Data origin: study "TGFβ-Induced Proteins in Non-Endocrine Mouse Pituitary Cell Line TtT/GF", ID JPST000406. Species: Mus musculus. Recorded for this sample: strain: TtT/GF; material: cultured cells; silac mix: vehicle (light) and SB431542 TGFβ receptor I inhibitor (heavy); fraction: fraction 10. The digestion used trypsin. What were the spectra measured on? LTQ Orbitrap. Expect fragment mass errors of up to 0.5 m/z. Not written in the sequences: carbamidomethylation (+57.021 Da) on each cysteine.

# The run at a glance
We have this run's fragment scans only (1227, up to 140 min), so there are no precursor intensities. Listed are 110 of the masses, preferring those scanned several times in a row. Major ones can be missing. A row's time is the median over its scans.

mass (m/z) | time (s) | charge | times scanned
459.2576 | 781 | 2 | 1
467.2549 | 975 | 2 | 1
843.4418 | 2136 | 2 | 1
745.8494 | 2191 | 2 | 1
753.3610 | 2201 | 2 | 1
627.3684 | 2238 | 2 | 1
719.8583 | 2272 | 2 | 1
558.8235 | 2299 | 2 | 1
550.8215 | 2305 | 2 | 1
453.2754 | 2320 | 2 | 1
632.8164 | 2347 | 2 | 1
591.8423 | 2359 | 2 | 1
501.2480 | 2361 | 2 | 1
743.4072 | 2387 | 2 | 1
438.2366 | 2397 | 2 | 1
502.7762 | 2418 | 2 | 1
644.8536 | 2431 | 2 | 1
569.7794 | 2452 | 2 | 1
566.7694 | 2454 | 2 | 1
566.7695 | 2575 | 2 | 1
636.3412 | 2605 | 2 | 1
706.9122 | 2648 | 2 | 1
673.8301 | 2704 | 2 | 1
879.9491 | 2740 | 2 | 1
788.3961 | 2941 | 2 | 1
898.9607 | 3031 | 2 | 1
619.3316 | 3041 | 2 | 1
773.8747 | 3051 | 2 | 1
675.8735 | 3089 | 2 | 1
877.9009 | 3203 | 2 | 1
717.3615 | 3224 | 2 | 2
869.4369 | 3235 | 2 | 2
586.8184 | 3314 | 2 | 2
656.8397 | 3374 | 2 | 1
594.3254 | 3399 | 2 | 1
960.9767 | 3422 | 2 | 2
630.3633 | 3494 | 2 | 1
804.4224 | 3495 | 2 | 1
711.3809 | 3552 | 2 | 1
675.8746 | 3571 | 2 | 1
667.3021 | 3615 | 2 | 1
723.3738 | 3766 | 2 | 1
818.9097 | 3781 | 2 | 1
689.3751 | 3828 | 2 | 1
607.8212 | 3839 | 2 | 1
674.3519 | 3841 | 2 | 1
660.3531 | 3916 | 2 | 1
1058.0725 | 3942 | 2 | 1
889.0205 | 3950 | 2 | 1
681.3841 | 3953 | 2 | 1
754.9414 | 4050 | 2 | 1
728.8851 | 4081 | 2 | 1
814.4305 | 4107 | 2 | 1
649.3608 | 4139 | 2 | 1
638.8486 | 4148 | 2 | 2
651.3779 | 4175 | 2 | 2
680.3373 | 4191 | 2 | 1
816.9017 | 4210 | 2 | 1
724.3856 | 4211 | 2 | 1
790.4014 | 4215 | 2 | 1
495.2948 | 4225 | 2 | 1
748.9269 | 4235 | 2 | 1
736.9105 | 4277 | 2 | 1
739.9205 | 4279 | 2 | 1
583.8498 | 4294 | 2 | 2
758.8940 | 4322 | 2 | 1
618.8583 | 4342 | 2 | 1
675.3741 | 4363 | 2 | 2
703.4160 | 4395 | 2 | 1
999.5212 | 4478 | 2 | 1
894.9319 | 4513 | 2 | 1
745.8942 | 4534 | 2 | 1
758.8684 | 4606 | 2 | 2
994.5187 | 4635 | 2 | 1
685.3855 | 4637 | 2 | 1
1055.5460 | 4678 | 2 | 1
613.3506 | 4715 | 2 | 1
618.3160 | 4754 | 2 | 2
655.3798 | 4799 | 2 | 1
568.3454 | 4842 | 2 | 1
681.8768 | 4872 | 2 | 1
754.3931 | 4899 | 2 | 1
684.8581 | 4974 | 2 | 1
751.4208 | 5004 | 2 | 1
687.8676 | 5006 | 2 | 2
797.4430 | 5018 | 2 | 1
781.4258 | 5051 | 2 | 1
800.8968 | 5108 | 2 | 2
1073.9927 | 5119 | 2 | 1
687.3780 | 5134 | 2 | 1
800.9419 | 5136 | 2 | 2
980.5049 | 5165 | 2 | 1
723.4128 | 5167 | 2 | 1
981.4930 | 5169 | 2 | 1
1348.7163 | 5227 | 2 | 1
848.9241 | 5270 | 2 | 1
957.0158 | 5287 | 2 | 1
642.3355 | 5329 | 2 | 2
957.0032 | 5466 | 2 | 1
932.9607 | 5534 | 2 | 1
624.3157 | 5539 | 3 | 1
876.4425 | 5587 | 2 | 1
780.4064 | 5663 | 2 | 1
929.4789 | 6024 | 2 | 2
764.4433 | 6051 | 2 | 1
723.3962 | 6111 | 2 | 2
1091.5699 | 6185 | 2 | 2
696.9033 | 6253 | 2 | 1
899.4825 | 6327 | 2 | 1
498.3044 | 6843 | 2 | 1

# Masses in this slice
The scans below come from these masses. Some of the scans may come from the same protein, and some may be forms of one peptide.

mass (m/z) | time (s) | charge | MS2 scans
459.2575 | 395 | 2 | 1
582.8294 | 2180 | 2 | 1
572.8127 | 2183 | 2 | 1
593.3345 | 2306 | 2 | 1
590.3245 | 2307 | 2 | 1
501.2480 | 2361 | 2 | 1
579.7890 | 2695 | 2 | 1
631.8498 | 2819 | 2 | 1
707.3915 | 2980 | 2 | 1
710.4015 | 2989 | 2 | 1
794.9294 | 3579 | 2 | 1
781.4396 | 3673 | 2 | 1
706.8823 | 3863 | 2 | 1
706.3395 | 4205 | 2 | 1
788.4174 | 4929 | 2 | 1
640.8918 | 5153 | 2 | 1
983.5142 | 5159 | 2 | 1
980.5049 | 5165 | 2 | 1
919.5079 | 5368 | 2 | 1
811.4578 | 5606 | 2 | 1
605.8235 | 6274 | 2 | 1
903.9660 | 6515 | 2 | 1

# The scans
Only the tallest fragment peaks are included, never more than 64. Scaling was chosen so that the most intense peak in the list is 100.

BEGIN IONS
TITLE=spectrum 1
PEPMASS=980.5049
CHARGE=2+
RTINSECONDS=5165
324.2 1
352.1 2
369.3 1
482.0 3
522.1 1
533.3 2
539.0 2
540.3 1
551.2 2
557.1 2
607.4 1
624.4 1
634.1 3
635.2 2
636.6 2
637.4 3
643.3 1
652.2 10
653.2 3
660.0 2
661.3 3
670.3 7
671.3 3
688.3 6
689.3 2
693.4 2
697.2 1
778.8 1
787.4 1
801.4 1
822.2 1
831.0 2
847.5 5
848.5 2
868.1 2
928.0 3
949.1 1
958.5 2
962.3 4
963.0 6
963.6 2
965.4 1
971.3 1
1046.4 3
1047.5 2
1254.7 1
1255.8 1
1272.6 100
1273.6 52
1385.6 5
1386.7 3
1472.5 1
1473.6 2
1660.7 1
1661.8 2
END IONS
Sequence: WLSTSIPEAQWQSSLAR
Match confidence: 0.99
Peak annotations: 1272.6 [y(11)] | 1273.6 [y(11) isotope] | 670.3 [b(6)-H2O] | 688.3 [b(6)] | 1385.6 [y(12)] | 847.5 [y(7)] | 1046.4 [y(9)] | 1386.7 [y(12) isotope] | 671.3 [b(6)-H2O isotope] | 661.3 [y(6)] | 533.3 [y(5)] | 958.5 [y(8)-NH3] | 831.0 [y(15)++] | 848.5 [y(7) isotope] | 1047.5 [y(9) isotope] | 689.3 [b(6) isotope]

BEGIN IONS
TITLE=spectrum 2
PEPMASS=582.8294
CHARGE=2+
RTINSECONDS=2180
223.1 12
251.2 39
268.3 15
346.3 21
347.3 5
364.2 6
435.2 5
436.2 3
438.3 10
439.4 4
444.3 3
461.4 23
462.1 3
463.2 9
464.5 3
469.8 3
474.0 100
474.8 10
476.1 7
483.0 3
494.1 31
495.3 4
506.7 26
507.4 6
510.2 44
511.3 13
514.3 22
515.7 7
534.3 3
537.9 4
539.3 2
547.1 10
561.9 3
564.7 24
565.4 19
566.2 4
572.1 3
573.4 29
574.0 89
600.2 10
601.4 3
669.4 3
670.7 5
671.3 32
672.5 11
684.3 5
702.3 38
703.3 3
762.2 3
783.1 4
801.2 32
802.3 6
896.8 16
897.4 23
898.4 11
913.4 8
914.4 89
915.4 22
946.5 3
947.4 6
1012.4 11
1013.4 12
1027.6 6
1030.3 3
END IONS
Sequence: HLLVHAPEDK(+6.02)
Match confidence: 0.99
Peak annotations: 574.0 [p-H2O++] | 914.4 [y(8)] | 251.2 [b(2)] | 702.3 [y(6)] | 671.3 [b(6)] | 801.2 [y(7)] | 494.1 [y(4)] | 506.7 [b(9)++] | 897.4 [b(8)] | 915.4 [y(8) isotope] | 514.3 [y(9)++] | 346.3 [b(3)-H2O] | 565.4 [y(5)] | 268.3 [y(2)] | 223.1 [a(2)] | 1012.4 [b(9)] | 672.5 [b(6) isotope] | 898.4 [b(8) isotope] | 547.1 [y(5)-H2O] | 600.2 [b(5)] | 463.2 [b(4)] | 476.1 [y(4)-H2O] | 1027.6 [y(9)] | 802.3 [y(7) isotope] | 364.2 [b(3)] | 684.3 [y(6)-H2O] | 435.2 [a(4)] | 495.3 [y(4) isotope] | 566.2 [y(5) isotope] | 703.3 [y(6) isotope] | 601.4 [b(5) isotope]

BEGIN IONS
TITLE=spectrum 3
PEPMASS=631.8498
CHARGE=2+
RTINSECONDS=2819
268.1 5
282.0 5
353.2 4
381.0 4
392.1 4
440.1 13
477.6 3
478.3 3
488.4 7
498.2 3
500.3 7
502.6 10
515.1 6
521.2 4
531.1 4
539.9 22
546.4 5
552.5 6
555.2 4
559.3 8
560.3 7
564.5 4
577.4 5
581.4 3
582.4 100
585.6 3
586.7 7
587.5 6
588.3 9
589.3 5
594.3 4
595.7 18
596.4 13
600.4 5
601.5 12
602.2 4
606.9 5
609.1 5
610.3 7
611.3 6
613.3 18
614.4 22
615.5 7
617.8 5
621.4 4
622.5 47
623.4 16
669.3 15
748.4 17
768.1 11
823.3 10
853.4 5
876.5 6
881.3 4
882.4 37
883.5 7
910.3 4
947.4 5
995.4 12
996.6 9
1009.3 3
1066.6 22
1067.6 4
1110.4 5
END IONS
Sequence: VAAVQPSDNISR(+6.02)
Match confidence: 0.30
Runners-up: something else (confidence 0.70)
Peak annotations: 582.4 [y(11)++] | 622.5 [p-H2O++] | 882.4 [b(9)] | 995.4 [b(10)] | 768.1 [b(8)] | 996.6 [b(10) isotope] | 610.3 [y(5)] | 883.5 [b(9) isotope] | 268.1 [y(2)] | 381.0 [y(3)]

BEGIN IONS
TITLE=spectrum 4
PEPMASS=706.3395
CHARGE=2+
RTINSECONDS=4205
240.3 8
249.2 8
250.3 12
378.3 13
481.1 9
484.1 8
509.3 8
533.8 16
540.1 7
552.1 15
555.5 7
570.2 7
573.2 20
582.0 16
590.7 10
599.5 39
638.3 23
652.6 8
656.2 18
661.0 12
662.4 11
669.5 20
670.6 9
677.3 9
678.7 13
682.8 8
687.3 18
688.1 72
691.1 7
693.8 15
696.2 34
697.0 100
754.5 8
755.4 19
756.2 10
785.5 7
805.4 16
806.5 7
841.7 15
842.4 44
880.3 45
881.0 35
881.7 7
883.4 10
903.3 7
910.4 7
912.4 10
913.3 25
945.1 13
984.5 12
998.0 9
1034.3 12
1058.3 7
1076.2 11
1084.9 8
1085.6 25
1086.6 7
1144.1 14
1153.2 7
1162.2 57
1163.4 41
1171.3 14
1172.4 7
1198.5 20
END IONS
Sequence: TFSYAGFEMQPK(+6.02)
Match confidence: 0.99
Peak annotations: 697.0 [p-H2O++] | 1162.2 [b(10)] | 842.4 [y(7)] | 913.3 [y(8)] | 638.3 [y(5)] | 552.1 [b(5)-H2O] | 378.3 [y(3)] | 250.3 [y(2)] | 1034.3 [b(9)] | 481.1 [b(4)-H2O] | 249.2 [b(2)] | 509.3 [y(4)] | 903.3 [b(8)] | 570.2 [b(5)] | 785.5 [y(6)] | 1058.3 [y(9)-H2O]

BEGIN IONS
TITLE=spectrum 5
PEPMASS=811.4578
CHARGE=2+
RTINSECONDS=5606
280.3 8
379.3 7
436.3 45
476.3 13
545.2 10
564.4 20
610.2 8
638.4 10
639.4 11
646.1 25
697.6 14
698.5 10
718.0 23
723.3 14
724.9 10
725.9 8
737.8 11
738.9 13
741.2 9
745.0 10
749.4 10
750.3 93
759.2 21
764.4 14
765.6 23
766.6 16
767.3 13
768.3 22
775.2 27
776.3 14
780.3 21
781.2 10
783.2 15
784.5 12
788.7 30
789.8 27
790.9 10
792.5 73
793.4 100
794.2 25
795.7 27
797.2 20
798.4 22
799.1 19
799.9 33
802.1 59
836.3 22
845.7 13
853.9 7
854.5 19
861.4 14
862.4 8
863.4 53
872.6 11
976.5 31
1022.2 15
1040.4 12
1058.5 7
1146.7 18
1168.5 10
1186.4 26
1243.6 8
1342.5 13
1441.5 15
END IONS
Sequence: TSTADGLLLWQGVVR(+6.02)
Match confidence: 0.99
Peak annotations: 750.3 [y(6)] | 802.1 [p-H2O++] | 863.4 [y(7)] | 436.3 [y(4)] | 976.5 [y(8)] | 1186.4 [b(11)] | 646.1 [b(7)] | 759.2 [b(8)] | 564.4 [y(5)] | 1146.7 [y(10)] | 476.3 [b(5)] | 1342.5 [b(13)] | 1040.4 [b(10)-H2O] | 545.2 [y(9)++] | 1168.5 [b(11)-H2O] | 741.2 [b(8)-H2O] | 280.3 [y(2)] | 1243.6 [b(12)] | 379.3 [y(3)] | 1058.5 [b(10)]

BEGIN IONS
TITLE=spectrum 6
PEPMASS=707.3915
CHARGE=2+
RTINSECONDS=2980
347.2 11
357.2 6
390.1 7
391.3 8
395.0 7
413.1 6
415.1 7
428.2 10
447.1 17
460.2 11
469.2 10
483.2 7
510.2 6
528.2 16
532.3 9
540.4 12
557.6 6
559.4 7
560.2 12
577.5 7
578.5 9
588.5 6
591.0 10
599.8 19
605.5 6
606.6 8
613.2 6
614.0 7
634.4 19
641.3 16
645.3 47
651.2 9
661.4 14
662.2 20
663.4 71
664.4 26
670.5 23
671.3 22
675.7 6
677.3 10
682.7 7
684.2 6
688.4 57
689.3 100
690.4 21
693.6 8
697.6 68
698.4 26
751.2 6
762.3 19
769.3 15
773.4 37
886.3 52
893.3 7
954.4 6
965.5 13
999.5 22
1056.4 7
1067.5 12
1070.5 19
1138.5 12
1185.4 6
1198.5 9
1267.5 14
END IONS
Sequence: SQQALLQGQLAEK
Match confidence: 0.99
Peak annotations: 886.3 [y(8)] | 645.3 [y(6)] | 773.4 [y(7)] | 999.5 [y(9)] | 1070.5 [y(10)] | 599.8 [y(11)++] | 641.3 [b(6)] | 528.2 [b(5)] | 769.3 [b(7)] | 1267.5 [b(12)] | 1067.5 [b(10)] | 1138.5 [b(11)] | 347.2 [y(3)] | 460.2 [y(4)] | 1198.5 [y(11)] | 415.1 [b(4)] | 751.2 [b(7)-H2O] | 954.4 [b(9)] | 510.2 [b(5)-H2O]

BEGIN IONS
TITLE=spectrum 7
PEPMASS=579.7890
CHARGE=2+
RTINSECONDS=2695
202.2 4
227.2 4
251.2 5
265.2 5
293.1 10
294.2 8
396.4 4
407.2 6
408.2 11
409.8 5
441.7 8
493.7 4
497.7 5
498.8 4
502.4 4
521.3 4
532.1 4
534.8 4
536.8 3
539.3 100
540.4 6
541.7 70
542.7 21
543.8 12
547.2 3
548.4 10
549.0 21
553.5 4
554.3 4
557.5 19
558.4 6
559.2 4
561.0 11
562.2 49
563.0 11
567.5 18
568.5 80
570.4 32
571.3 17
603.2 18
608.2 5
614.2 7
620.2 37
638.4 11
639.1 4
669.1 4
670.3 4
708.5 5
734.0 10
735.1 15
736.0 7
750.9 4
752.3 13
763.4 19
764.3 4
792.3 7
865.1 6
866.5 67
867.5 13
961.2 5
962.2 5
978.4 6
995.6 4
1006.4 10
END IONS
Sequence: YENNVMNIR(+6.02)
Match confidence: 0.99
Peak annotations: 539.3 [y(4)] | 866.5 [y(7)] | 620.2 [b(5)] | 570.4 [p-H2O++] | 603.2 [b(5)-NH3] | 752.3 [y(6)] | 867.5 [y(7) isotope] | 638.4 [y(5)] | 408.2 [y(3)] | 293.1 [b(2)] | 294.2 [y(2)] | 540.4 [y(4) isotope] | 407.2 [b(3)] | 265.2 [a(2)] | 995.6 [y(8)]

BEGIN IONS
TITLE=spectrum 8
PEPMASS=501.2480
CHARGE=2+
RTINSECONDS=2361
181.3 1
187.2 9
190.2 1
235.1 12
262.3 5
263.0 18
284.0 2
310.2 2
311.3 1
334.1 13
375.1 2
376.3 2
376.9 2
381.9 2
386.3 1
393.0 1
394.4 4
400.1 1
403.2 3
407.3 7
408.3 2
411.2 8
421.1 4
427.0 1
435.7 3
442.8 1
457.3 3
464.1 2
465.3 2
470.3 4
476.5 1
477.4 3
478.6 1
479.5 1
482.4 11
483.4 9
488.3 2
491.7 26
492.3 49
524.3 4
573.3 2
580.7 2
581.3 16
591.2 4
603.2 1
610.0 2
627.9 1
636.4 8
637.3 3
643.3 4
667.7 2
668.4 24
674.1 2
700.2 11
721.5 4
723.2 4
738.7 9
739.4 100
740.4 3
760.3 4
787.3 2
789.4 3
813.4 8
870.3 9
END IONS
Sequence: MMASGLTER(+6.02)
Match confidence: 0.99
Peak annotations: 739.4 [y(7)] | 492.3 [p-H2O++] | 668.4 [y(6)] | 263.0 [b(2)] | 581.3 [y(5)] | 334.1 [b(3)] | 235.1 [a(2)] | 870.3 [y(8)] | 411.2 [y(3)] | 524.3 [y(4)] | 421.1 [b(4)] | 591.2 [b(6)] | 403.2 [b(4)-H2O] | 435.7 [y(8)++] | 740.4 [y(7) isotope] | 573.3 [b(6)-H2O] | 310.2 [y(2)]

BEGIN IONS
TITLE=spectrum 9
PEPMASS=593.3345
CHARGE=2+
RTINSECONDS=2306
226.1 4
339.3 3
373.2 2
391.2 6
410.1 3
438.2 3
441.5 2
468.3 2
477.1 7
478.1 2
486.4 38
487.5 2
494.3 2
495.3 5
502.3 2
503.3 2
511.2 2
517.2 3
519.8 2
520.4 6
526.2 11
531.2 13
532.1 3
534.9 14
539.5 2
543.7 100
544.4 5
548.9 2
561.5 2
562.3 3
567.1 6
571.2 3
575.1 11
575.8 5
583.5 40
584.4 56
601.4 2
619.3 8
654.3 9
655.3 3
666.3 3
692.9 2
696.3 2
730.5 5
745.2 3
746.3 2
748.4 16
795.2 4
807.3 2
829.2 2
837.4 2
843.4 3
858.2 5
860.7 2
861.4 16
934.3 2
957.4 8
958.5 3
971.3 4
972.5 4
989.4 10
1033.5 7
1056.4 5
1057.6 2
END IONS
Sequence: VPQIEVETHK(+6.02)
Match confidence: 0.99
Peak annotations: 543.7 [y(9)++] | 584.4 [p-H2O++] | 486.4 [y(8)-H2O++] | 748.4 [y(6)] | 861.4 [y(7)] | 534.9 [y(9)-H2O++] | 989.4 [y(8)] | 619.3 [y(5)] | 1033.5 [b(9)] | 520.4 [y(4)] | 391.2 [y(3)] | 730.5 [y(6)-H2O] | 495.3 [y(8)++] | 795.2 [b(7)] | 972.5 [y(8)-NH3] | 438.2 [b(4)] | 843.4 [y(7)-H2O] | 666.3 [b(6)]

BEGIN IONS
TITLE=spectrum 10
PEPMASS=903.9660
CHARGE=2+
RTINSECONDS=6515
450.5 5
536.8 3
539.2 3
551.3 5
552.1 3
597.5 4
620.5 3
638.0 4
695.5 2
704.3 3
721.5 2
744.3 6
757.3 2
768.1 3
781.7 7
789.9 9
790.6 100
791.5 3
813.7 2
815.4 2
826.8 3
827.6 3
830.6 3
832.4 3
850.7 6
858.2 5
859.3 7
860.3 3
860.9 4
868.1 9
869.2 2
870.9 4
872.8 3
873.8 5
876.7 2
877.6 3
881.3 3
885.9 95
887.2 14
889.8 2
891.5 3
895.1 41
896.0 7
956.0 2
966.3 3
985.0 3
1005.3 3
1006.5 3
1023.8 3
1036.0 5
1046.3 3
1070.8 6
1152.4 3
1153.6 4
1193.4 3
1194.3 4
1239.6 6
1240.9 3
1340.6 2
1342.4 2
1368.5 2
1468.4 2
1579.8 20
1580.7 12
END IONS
Sequence: QVPNESFFNFFSPLK(+6.02)
Match confidence: 0.99
Peak annotations: 790.6 [y(13)++] | 895.1 [p-H2O++] | 1579.8 [y(13)] | 1580.7 [y(13) isotope] | 1239.6 [y(10)] | 744.3 [y(6)] | 551.3 [b(5)-NH3] | 450.5 [y(4)] | 597.5 [y(5)] | 1340.6 [b(11)-NH3]

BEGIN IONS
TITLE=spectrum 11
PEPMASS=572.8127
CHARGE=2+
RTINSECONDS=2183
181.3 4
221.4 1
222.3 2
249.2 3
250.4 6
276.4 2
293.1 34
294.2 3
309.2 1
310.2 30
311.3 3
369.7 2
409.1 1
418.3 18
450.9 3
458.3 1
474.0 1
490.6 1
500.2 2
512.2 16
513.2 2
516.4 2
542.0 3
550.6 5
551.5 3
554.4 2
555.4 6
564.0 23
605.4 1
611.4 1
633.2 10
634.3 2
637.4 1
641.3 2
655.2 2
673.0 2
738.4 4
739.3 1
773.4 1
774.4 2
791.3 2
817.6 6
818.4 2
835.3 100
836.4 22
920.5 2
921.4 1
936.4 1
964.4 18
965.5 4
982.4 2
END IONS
Sequence: FR(+6.02)PPETTER(+6.02)
Match confidence: 0.98
Peak annotations: 835.3 [y(7)] | 293.1 [b(2)-NH3 or y(2)-NH3] | 310.2 [y(2) or b(2)] | 564.0 [p-H2O++] | 836.4 [y(7) isotope] | 964.4 [b(8)] | 418.3 [y(7)++ or b(7)++] | 512.2 [y(4)] | 633.2 [b(5)] | 738.4 [y(6)] | 965.5 [b(8) isotope] | 181.3 [y(1)] | 641.3 [y(5)] | 369.7 [y(6)++] | 513.2 [y(4) isotope] | 634.3 [b(5) isotope] | 739.3 [y(6) isotope]

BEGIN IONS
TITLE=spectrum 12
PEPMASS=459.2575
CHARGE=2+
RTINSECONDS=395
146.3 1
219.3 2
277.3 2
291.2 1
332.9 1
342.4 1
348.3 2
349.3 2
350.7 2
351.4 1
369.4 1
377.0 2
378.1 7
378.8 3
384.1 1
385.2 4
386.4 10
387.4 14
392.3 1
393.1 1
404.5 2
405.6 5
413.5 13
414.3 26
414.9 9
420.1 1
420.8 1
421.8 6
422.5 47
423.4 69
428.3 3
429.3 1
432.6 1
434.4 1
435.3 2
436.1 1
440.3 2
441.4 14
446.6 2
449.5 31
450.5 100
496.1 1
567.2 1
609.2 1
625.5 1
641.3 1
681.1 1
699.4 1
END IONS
Sequence: LYAFNQR(+6.02)
Match confidence: 0.45
Runners-up: something else (confidence 0.55)
Peak annotations: 450.5 [p-H2O++] | 423.4 [y(3)]

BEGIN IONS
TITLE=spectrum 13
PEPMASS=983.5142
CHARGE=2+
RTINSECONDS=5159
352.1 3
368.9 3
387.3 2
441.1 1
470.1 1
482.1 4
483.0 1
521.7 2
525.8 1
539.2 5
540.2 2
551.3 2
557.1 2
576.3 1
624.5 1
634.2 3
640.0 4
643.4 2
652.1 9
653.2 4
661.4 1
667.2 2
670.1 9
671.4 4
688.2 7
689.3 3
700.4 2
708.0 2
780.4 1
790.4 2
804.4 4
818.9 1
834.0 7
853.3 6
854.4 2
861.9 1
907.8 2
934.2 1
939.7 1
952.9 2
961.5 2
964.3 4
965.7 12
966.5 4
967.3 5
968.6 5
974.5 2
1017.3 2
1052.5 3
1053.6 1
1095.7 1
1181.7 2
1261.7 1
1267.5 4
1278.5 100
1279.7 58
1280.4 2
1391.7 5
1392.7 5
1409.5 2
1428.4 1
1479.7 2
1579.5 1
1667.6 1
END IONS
Relative to scan 1, the neutral mass is about 6.02 Da heavier. Shared peaks include that scan's b(6). Moved by the same mass: that scan's y(5) to 539.2, y(7) to 853.3, y(9) to 1052.5, y(11) to 1278.5, y(12) to 1391.7.
Sequence: WLSTSIPEAQWQSSLAR(+6.02)
Match confidence: 0.99
Peak annotations: 1278.5 [y(11)] | 1279.7 [y(11) isotope] | 670.1 [b(6)-H2O] | 834.0 [y(15)++] | 688.2 [b(6)] | 853.3 [y(7)] | 967.3 [b(9)-H2O] | 539.2 [y(5)] | 1391.7 [y(12)] | 1392.7 [y(12) isotope] | 640.0 [y(11)++] | 482.1 [y(8)-H2O++] | 1052.5 [y(9)] | 689.3 [b(6) isotope] | 540.2 [y(5) isotope] | 854.4 [y(7) isotope] | 1053.6 [y(9) isotope]

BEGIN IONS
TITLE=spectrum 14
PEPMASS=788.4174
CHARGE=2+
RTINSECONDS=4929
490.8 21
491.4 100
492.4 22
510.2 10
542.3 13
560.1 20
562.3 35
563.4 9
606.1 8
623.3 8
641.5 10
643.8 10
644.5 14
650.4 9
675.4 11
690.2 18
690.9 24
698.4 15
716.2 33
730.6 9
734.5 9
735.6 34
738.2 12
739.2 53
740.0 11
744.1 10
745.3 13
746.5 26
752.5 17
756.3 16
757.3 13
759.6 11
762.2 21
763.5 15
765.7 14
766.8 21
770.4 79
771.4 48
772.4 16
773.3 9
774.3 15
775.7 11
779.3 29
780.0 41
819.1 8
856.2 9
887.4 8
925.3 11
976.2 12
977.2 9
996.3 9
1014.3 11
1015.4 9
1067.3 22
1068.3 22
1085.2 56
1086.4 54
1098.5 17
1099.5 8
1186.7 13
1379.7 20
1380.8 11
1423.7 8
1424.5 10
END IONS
Sequence: FELTCYSLAPQIK(+6.02)
Match confidence: 0.99
Peak annotations: 491.4 [y(4) or b(4)] | 1085.2 [y(9) or b(9)] | 780.0 [p-NH3++] | 562.3 [y(5)] | 779.3 [p-H2O++] | 1067.3 [b(9)-H2O or y(9)-H2O] | 762.2 [y(7)] | 745.3 [y(7)-NH3] | 675.4 [y(6)] | 1014.3 [b(8)] | 925.3 [y(8)] | 1015.4 [b(8) isotope] | 650.4 [y(11)++] | 563.4 [y(5) isotope] | 996.3 [b(8)-H2O] | 1423.7 [b(12)]

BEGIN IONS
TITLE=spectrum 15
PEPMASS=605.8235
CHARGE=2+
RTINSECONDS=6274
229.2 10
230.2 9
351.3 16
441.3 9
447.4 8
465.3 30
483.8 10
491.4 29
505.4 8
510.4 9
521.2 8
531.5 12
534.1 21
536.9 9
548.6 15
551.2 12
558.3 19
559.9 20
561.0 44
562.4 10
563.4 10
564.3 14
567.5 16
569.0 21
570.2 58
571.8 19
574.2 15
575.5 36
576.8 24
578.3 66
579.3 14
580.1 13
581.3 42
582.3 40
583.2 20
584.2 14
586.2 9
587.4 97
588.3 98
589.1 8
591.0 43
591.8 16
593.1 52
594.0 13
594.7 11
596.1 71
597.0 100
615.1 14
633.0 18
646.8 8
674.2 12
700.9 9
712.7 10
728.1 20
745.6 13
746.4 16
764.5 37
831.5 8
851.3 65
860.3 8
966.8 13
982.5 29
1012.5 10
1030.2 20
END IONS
Sequence: DLMSWINGIR(+6.02)
Match confidence: 0.99
Peak annotations: 597.0 [p-H2O++] | 578.3 [y(5)] | 851.3 [y(7)] | 764.5 [y(6)] | 465.3 [y(4)] | 982.5 [y(8)] | 746.4 [b(6)] | 351.3 [y(3)] | 579.3 [y(5) isotope] | 1012.5 [b(9)-H2O] | 229.2 [b(2)] | 447.4 [b(4) or y(4)-H2O] | 860.3 [b(7)]

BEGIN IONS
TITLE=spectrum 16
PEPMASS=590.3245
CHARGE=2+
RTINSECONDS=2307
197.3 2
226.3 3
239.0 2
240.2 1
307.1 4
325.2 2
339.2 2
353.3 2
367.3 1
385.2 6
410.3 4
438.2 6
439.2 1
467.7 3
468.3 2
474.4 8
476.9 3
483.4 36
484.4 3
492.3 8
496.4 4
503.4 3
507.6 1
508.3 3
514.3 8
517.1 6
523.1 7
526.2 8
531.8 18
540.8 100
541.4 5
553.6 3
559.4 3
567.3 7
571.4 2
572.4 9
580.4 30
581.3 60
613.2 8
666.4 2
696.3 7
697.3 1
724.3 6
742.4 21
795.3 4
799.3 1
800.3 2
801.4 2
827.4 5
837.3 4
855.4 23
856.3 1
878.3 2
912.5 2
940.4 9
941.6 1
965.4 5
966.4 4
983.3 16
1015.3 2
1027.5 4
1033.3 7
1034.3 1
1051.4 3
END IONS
Compared with scan 9, this peptide measures about 6.02 Da lighter. The peaks in common include that scan's b(4), b(6) and b(7). Moved by the same mass: scan 9's y(3) to 385.2, y(4) to 514.3, y(5) to 613.2, y(6) to 742.4, y(7) to 855.4.
Sequence: VPQIEVETHK
Match confidence: 0.99
Peak annotations: 540.8 [y(9)++] | 581.3 [p-H2O++] | 483.4 [y(8)-H2O++] | 855.4 [y(7)] | 742.4 [y(6)] | 531.8 [y(9)-H2O++] | 983.3 [y(8)] | 613.2 [y(5)] | 492.3 [y(8)++] | 514.3 [y(4)] | 567.3 [b(5)] | 385.2 [y(3)] | 438.2 [b(4)] | 724.3 [y(6)-H2O] | 965.4 [y(8)-H2O] | 795.3 [b(7)] | 410.3 [a(4)] | 666.4 [b(6)] | 439.2 [b(4) isotope] | 856.3 [y(7) isotope]

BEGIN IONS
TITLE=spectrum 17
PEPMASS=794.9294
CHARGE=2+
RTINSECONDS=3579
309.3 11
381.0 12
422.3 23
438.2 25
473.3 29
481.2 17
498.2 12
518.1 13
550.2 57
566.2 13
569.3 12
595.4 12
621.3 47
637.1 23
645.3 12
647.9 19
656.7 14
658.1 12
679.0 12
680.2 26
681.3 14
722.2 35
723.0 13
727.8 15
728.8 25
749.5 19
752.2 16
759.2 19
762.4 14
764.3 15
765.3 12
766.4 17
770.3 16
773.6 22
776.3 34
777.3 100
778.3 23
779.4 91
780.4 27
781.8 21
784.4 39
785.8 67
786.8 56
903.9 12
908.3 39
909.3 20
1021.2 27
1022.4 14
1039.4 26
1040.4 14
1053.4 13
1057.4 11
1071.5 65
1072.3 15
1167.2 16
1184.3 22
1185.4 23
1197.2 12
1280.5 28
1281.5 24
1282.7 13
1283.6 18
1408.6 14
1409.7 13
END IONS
Sequence: IYQIYEGTAQIQR(+6.02)
Match confidence: 0.99
Peak annotations: 779.4 [y(7)] | 785.8 [p-H2O++] | 1071.5 [y(9)] | 550.2 [y(4)] | 621.3 [y(5)] | 908.3 [y(8)] | 722.2 [y(6)] | 1280.5 [b(11)] | 780.4 [y(7) isotope] | 1039.4 [b(9)] | 1281.5 [b(11) isotope] | 422.3 [y(3)] | 1184.3 [y(10)] | 909.3 [y(8) isotope] | 1072.3 [y(9) isotope] | 762.4 [y(7)-NH3] | 1040.4 [b(9) isotope] | 1408.6 [b(12)] | 1053.4 [y(9)-H2O] | 518.1 [b(4)] | 1409.7 [b(12) isotope] | 723.0 [y(6) isotope] | 309.3 [y(2)]

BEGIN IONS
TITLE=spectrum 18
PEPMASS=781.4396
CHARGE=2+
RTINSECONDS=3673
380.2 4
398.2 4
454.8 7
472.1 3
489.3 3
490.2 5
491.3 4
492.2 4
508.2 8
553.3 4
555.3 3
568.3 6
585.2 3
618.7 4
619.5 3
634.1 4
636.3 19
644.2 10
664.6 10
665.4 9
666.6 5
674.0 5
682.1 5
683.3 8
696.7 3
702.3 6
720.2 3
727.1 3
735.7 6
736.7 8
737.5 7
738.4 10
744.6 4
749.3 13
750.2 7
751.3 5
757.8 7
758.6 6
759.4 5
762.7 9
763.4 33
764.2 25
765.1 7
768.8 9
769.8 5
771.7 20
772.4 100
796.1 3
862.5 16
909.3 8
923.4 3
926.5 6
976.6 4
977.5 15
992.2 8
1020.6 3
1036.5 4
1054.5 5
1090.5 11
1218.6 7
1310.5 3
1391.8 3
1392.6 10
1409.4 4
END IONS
Sequence: QSQQLDLLQQQVK(+6.02)
Match confidence: 0.99
Peak annotations: 772.4 [p-H2O++] | 636.3 [y(5)] | 862.5 [y(7)] | 977.5 [y(8)] | 749.3 [y(6)] | 1090.5 [y(9)] | 1392.6 [b(12)-NH3] | 909.3 [b(8)-NH3] | 683.3 [b(6)-NH3] | 508.2 [y(4)] | 750.2 [y(6) isotope] | 1218.6 [y(10)] | 926.5 [b(8)] | 568.3 [b(5)-NH3] | 1054.5 [b(9)] | 490.2 [y(4)-H2O] | 1036.5 [b(9)-H2O] | 380.2 [y(3)] | 472.1 [b(4)] | 1310.5 [b(11)] | 585.2 [b(5)] | 489.3 [y(8)++]

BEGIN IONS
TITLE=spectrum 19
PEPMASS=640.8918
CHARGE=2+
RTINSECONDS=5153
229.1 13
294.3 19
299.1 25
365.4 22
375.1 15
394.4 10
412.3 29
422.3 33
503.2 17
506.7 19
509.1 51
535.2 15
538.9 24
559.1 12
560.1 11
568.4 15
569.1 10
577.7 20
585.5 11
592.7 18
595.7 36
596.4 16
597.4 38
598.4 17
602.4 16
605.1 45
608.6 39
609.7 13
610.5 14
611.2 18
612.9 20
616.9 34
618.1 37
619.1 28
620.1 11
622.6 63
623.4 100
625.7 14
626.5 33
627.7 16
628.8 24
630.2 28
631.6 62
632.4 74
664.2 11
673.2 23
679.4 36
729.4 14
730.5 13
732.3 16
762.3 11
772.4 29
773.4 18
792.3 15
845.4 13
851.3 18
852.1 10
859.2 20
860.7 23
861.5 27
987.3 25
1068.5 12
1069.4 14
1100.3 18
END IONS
Sequence: VLEFIAVSQLR(+6.02)
Match confidence: 0.99
Peak annotations: 631.6 [p-H2O++] | 509.1 [y(4)] | 608.6 [y(5)] | 679.4 [y(6)] | 422.3 [y(3)] | 772.4 [b(7)] | 987.3 [b(9)] | 673.2 [b(6)] | 294.3 [y(2)] | 773.4 [b(7) isotope] | 602.4 [b(5)] | 792.3 [y(7)] | 609.7 [y(5) isotope] | 1068.5 [y(9)]

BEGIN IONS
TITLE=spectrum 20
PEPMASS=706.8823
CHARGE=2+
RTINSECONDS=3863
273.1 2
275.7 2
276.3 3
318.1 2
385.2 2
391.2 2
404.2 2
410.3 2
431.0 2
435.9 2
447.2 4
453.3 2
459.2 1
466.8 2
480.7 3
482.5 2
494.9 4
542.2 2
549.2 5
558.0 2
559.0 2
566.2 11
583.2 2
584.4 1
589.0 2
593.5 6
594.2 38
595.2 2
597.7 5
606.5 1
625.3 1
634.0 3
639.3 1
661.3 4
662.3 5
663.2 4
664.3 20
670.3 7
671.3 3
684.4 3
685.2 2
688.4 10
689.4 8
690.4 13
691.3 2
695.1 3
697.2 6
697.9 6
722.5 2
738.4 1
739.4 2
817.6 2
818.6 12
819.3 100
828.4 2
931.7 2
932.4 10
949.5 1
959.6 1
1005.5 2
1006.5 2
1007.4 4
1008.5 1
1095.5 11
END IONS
Sequence: FAVYLPPQAESGK(+6.02)
Match confidence: 0.99
Peak annotations: 819.3 [y(8)] | 594.2 [b(5)] | 566.2 [a(5)] | 1095.5 [y(10)] | 932.4 [y(9)] | 697.9 [p-H2O++] | 597.7 [y(11)++] | 453.3 [a(4)] | 595.2 [b(5) isotope]

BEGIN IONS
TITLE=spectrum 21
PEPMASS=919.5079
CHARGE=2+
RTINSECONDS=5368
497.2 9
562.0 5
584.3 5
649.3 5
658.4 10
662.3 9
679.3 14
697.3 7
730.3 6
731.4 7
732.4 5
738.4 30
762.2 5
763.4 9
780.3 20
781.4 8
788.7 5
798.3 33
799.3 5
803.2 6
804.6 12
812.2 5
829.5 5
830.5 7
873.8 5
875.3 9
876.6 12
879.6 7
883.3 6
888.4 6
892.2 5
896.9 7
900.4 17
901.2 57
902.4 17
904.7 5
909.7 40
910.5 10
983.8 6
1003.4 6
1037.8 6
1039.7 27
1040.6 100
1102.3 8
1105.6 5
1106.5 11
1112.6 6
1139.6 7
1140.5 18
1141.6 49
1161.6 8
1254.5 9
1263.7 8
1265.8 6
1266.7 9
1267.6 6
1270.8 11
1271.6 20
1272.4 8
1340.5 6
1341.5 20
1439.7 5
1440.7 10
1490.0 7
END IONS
Sequence: NPSVVSLTPSTFNELVK(+6.02)
Match confidence: 0.90
Peak annotations: 1040.6 [y(9)] | 1141.6 [y(10)] | 798.3 [b(8)] | 780.3 [b(8)-H2O] | 1341.5 [y(12)] | 679.3 [b(7)-H2O] | 1440.7 [y(13)] | 662.3 [y(12)-H2O++] | 497.2 [b(5)] | 1254.5 [y(11)] | 697.3 [b(7)] | 584.3 [b(6)] | 799.3 [b(8) isotope]

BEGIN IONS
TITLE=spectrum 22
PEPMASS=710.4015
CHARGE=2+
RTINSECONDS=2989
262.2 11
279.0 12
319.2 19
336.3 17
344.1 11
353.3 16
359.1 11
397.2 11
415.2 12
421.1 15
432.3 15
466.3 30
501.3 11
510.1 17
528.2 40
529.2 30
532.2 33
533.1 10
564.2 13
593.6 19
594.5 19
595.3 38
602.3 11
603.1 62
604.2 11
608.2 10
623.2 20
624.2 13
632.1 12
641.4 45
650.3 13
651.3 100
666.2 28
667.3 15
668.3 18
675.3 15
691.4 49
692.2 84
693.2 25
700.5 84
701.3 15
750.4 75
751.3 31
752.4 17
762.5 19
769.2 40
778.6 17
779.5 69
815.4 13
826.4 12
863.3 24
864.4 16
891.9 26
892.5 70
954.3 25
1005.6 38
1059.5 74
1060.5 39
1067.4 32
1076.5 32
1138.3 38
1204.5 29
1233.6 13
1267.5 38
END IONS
Against scan 6, the neutral mass is about 6.02 Da heavier. Shared peaks include scan 6's b(4), b(5), b(6), b(7), b(9), b(10), b(11) and b(12). Moved by the same mass: scan 6's y(3) to 353.3, y(4) to 466.3, y(6) to 651.3, y(7) to 779.5, y(8) to 892.5.
Sequence: SQQALLQGQLAEK(+6.02)
Match confidence: 0.99
Peak annotations: 651.3 [y(6)] | 892.5 [y(8)] | 779.5 [y(7)] | 603.1 [y(11)++] | 641.4 [b(6)] | 528.2 [b(5)] | 769.2 [b(7)] | 1138.3 [b(11)] | 1267.5 [b(12)] | 1005.6 [y(9)] | 1076.5 [y(10)] | 1067.4 [b(10)] | 466.3 [y(4)] | 1204.5 [y(11)] | 954.3 [b(9)] | 623.2 [b(6)-H2O] | 510.1 [b(5)-H2O] | 353.3 [y(3)] | 826.4 [b(8)] | 415.2 [b(4)] | 344.1 [b(3)] | 397.2 [b(4)-H2O]

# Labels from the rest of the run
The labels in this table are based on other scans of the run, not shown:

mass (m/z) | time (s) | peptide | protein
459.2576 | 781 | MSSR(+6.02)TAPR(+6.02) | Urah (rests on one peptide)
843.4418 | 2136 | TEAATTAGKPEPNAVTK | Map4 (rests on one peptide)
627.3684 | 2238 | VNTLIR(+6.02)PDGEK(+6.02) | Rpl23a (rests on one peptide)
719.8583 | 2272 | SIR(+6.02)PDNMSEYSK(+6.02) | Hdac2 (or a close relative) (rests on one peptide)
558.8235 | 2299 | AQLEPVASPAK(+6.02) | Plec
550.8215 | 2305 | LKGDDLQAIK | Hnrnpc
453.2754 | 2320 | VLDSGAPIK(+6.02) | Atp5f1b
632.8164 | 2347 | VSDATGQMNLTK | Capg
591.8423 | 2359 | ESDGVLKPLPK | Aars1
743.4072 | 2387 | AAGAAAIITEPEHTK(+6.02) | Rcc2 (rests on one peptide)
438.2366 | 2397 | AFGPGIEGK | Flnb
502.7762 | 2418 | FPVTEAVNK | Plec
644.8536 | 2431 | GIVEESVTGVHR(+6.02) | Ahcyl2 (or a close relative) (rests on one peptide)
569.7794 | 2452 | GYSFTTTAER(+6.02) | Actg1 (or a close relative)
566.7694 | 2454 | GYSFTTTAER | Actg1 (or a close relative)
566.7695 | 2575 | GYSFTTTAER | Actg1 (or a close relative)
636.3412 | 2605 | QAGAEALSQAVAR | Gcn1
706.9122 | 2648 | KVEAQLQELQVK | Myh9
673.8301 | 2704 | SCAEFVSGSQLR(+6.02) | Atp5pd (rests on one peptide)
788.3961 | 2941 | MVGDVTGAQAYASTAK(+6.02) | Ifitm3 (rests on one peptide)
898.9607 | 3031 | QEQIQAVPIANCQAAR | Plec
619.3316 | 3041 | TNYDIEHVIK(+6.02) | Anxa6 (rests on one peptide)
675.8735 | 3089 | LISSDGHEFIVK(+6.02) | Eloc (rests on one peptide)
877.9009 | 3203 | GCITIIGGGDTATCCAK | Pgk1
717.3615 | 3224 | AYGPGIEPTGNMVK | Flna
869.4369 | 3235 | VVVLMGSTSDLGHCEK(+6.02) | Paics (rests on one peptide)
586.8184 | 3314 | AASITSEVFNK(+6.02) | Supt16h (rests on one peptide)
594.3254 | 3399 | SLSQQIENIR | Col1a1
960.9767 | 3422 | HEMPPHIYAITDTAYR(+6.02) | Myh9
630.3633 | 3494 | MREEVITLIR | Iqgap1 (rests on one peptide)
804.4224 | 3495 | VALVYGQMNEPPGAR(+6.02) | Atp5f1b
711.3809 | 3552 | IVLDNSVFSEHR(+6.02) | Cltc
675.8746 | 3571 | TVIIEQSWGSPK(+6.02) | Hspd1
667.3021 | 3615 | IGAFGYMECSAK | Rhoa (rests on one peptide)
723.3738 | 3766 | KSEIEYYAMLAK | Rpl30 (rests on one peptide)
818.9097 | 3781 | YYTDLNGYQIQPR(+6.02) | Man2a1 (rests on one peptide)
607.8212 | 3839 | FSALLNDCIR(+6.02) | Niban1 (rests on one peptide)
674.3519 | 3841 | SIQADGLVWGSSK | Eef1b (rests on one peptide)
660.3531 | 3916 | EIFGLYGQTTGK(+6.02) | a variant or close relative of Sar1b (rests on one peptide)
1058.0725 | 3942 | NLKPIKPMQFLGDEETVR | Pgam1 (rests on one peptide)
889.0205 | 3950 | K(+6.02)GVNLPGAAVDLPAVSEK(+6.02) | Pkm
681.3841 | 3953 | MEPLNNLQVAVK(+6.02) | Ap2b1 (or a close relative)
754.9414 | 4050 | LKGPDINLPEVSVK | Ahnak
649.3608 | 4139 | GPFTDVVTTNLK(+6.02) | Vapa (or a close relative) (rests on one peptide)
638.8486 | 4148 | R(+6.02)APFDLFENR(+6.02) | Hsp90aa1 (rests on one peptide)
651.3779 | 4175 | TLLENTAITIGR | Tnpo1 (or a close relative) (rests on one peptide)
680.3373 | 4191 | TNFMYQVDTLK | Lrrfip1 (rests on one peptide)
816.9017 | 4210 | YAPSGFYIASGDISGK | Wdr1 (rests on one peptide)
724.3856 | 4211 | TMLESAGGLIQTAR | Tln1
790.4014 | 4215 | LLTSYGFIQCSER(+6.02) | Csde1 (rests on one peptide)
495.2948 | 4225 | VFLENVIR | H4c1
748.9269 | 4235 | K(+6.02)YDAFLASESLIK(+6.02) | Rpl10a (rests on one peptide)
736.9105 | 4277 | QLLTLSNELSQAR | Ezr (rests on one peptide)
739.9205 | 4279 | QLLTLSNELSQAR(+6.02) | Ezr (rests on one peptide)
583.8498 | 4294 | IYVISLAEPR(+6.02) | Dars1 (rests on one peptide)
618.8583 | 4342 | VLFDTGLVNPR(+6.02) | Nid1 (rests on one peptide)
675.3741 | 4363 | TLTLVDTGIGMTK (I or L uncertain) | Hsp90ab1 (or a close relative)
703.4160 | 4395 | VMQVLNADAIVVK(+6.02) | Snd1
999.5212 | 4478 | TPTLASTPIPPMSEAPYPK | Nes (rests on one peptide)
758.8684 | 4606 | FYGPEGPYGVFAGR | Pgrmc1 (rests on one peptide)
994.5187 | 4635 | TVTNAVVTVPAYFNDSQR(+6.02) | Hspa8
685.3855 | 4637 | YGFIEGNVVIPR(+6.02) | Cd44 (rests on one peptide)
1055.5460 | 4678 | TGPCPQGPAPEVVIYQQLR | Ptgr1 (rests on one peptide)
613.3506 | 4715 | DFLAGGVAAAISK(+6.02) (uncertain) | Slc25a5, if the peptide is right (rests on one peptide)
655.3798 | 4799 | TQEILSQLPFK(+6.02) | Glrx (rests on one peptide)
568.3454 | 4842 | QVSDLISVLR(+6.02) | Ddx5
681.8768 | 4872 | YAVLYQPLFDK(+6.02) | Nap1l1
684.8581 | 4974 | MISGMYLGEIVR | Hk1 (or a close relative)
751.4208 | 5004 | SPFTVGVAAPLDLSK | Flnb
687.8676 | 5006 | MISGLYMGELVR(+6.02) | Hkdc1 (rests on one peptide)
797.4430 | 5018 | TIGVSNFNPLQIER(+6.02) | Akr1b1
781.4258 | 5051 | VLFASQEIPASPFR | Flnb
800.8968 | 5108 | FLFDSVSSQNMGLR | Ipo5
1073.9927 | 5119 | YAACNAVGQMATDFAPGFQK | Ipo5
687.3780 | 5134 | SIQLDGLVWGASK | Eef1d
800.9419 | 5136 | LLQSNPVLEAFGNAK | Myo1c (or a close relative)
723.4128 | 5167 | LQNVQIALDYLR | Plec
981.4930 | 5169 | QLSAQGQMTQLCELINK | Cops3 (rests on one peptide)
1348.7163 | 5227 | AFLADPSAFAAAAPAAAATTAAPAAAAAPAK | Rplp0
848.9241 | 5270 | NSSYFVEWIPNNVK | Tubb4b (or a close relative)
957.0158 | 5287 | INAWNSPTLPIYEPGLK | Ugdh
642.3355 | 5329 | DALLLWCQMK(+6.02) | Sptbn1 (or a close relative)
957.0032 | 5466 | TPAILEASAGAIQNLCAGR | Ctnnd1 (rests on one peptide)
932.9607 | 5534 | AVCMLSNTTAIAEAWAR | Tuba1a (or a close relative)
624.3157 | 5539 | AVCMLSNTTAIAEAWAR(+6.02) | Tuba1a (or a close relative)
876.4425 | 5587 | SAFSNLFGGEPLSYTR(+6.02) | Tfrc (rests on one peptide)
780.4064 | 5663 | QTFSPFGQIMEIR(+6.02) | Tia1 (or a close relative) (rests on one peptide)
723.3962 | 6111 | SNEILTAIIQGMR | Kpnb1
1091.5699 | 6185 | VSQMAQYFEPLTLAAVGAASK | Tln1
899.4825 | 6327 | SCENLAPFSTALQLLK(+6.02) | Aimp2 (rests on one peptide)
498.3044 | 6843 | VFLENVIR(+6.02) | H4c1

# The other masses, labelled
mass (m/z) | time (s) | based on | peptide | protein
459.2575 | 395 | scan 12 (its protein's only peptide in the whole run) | LYAFNQR(+6.02) (only a guess) | Galnt14, if the peptide is right (rests on one peptide)
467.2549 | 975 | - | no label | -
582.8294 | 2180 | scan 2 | HLLVHAPEDK(+6.02) | Acly
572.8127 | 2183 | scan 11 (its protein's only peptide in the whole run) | FR(+6.02)PPETTER(+6.02) | Ipo9 (rests on one peptide)
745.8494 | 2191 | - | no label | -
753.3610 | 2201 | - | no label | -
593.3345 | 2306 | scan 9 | VPQIEVETHK(+6.02) | Dync1h1
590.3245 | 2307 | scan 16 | VPQIEVETHK | Dync1h1
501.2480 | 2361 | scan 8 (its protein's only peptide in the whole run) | MMASGLTER(+6.02) | Abcf2 (rests on one peptide)
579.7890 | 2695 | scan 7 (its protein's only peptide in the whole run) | YENNVMNIR(+6.02) | Ppp3ca (or a close relative) (rests on one peptide)
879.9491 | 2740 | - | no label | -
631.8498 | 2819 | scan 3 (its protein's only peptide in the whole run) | VAAVQPSDNISR(+6.02) (only a guess) | Plekha6, if the peptide is right (rests on one peptide)
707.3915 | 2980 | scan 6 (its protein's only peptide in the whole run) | SQQALLQGQLAEK | Uso1 (rests on one peptide)
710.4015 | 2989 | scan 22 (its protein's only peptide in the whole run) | SQQALLQGQLAEK(+6.02) | Uso1 (rests on one peptide)
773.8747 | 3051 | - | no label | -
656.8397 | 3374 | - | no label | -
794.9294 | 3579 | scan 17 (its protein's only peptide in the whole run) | IYQIYEGTAQIQR(+6.02) | Acadm (rests on one peptide)
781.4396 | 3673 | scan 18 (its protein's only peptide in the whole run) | QSQQLDLLQQQVK(+6.02) | Rai14 (rests on one peptide)
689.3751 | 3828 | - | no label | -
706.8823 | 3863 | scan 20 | FAVYLPPQAESGK(+6.02) | Esd
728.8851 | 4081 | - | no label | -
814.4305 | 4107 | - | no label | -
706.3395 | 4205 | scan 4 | TFSYAGFEMQPK(+6.02) | Cct7
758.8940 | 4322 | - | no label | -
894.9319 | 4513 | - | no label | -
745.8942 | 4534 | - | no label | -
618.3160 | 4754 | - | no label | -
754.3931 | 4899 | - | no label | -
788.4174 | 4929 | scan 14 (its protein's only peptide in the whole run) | FELTCYSLAPQIK(+6.02) | Ass1 (rests on one peptide)
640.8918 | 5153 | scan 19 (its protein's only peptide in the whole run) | VLEFIAVSQLR(+6.02) | Lonp1 (rests on one peptide)
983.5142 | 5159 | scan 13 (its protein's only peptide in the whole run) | WLSTSIPEAQWQSSLAR(+6.02) | Fasn (rests on one peptide)
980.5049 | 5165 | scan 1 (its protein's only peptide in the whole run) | WLSTSIPEAQWQSSLAR | Fasn (rests on one peptide)
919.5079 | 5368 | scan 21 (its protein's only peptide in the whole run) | NPSVVSLTPSTFNELVK(+6.02) | Dnajc10 (rests on one peptide)
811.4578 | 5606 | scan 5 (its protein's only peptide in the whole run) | TSTADGLLLWQGVVR(+6.02) | Hspg2 (rests on one peptide)
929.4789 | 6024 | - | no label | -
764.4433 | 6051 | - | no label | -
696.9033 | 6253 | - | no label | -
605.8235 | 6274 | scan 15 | DLMSWINGIR(+6.02) | Sptan1
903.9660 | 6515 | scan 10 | QVPNESFFNFFSPLK(+6.02) | Nap1l4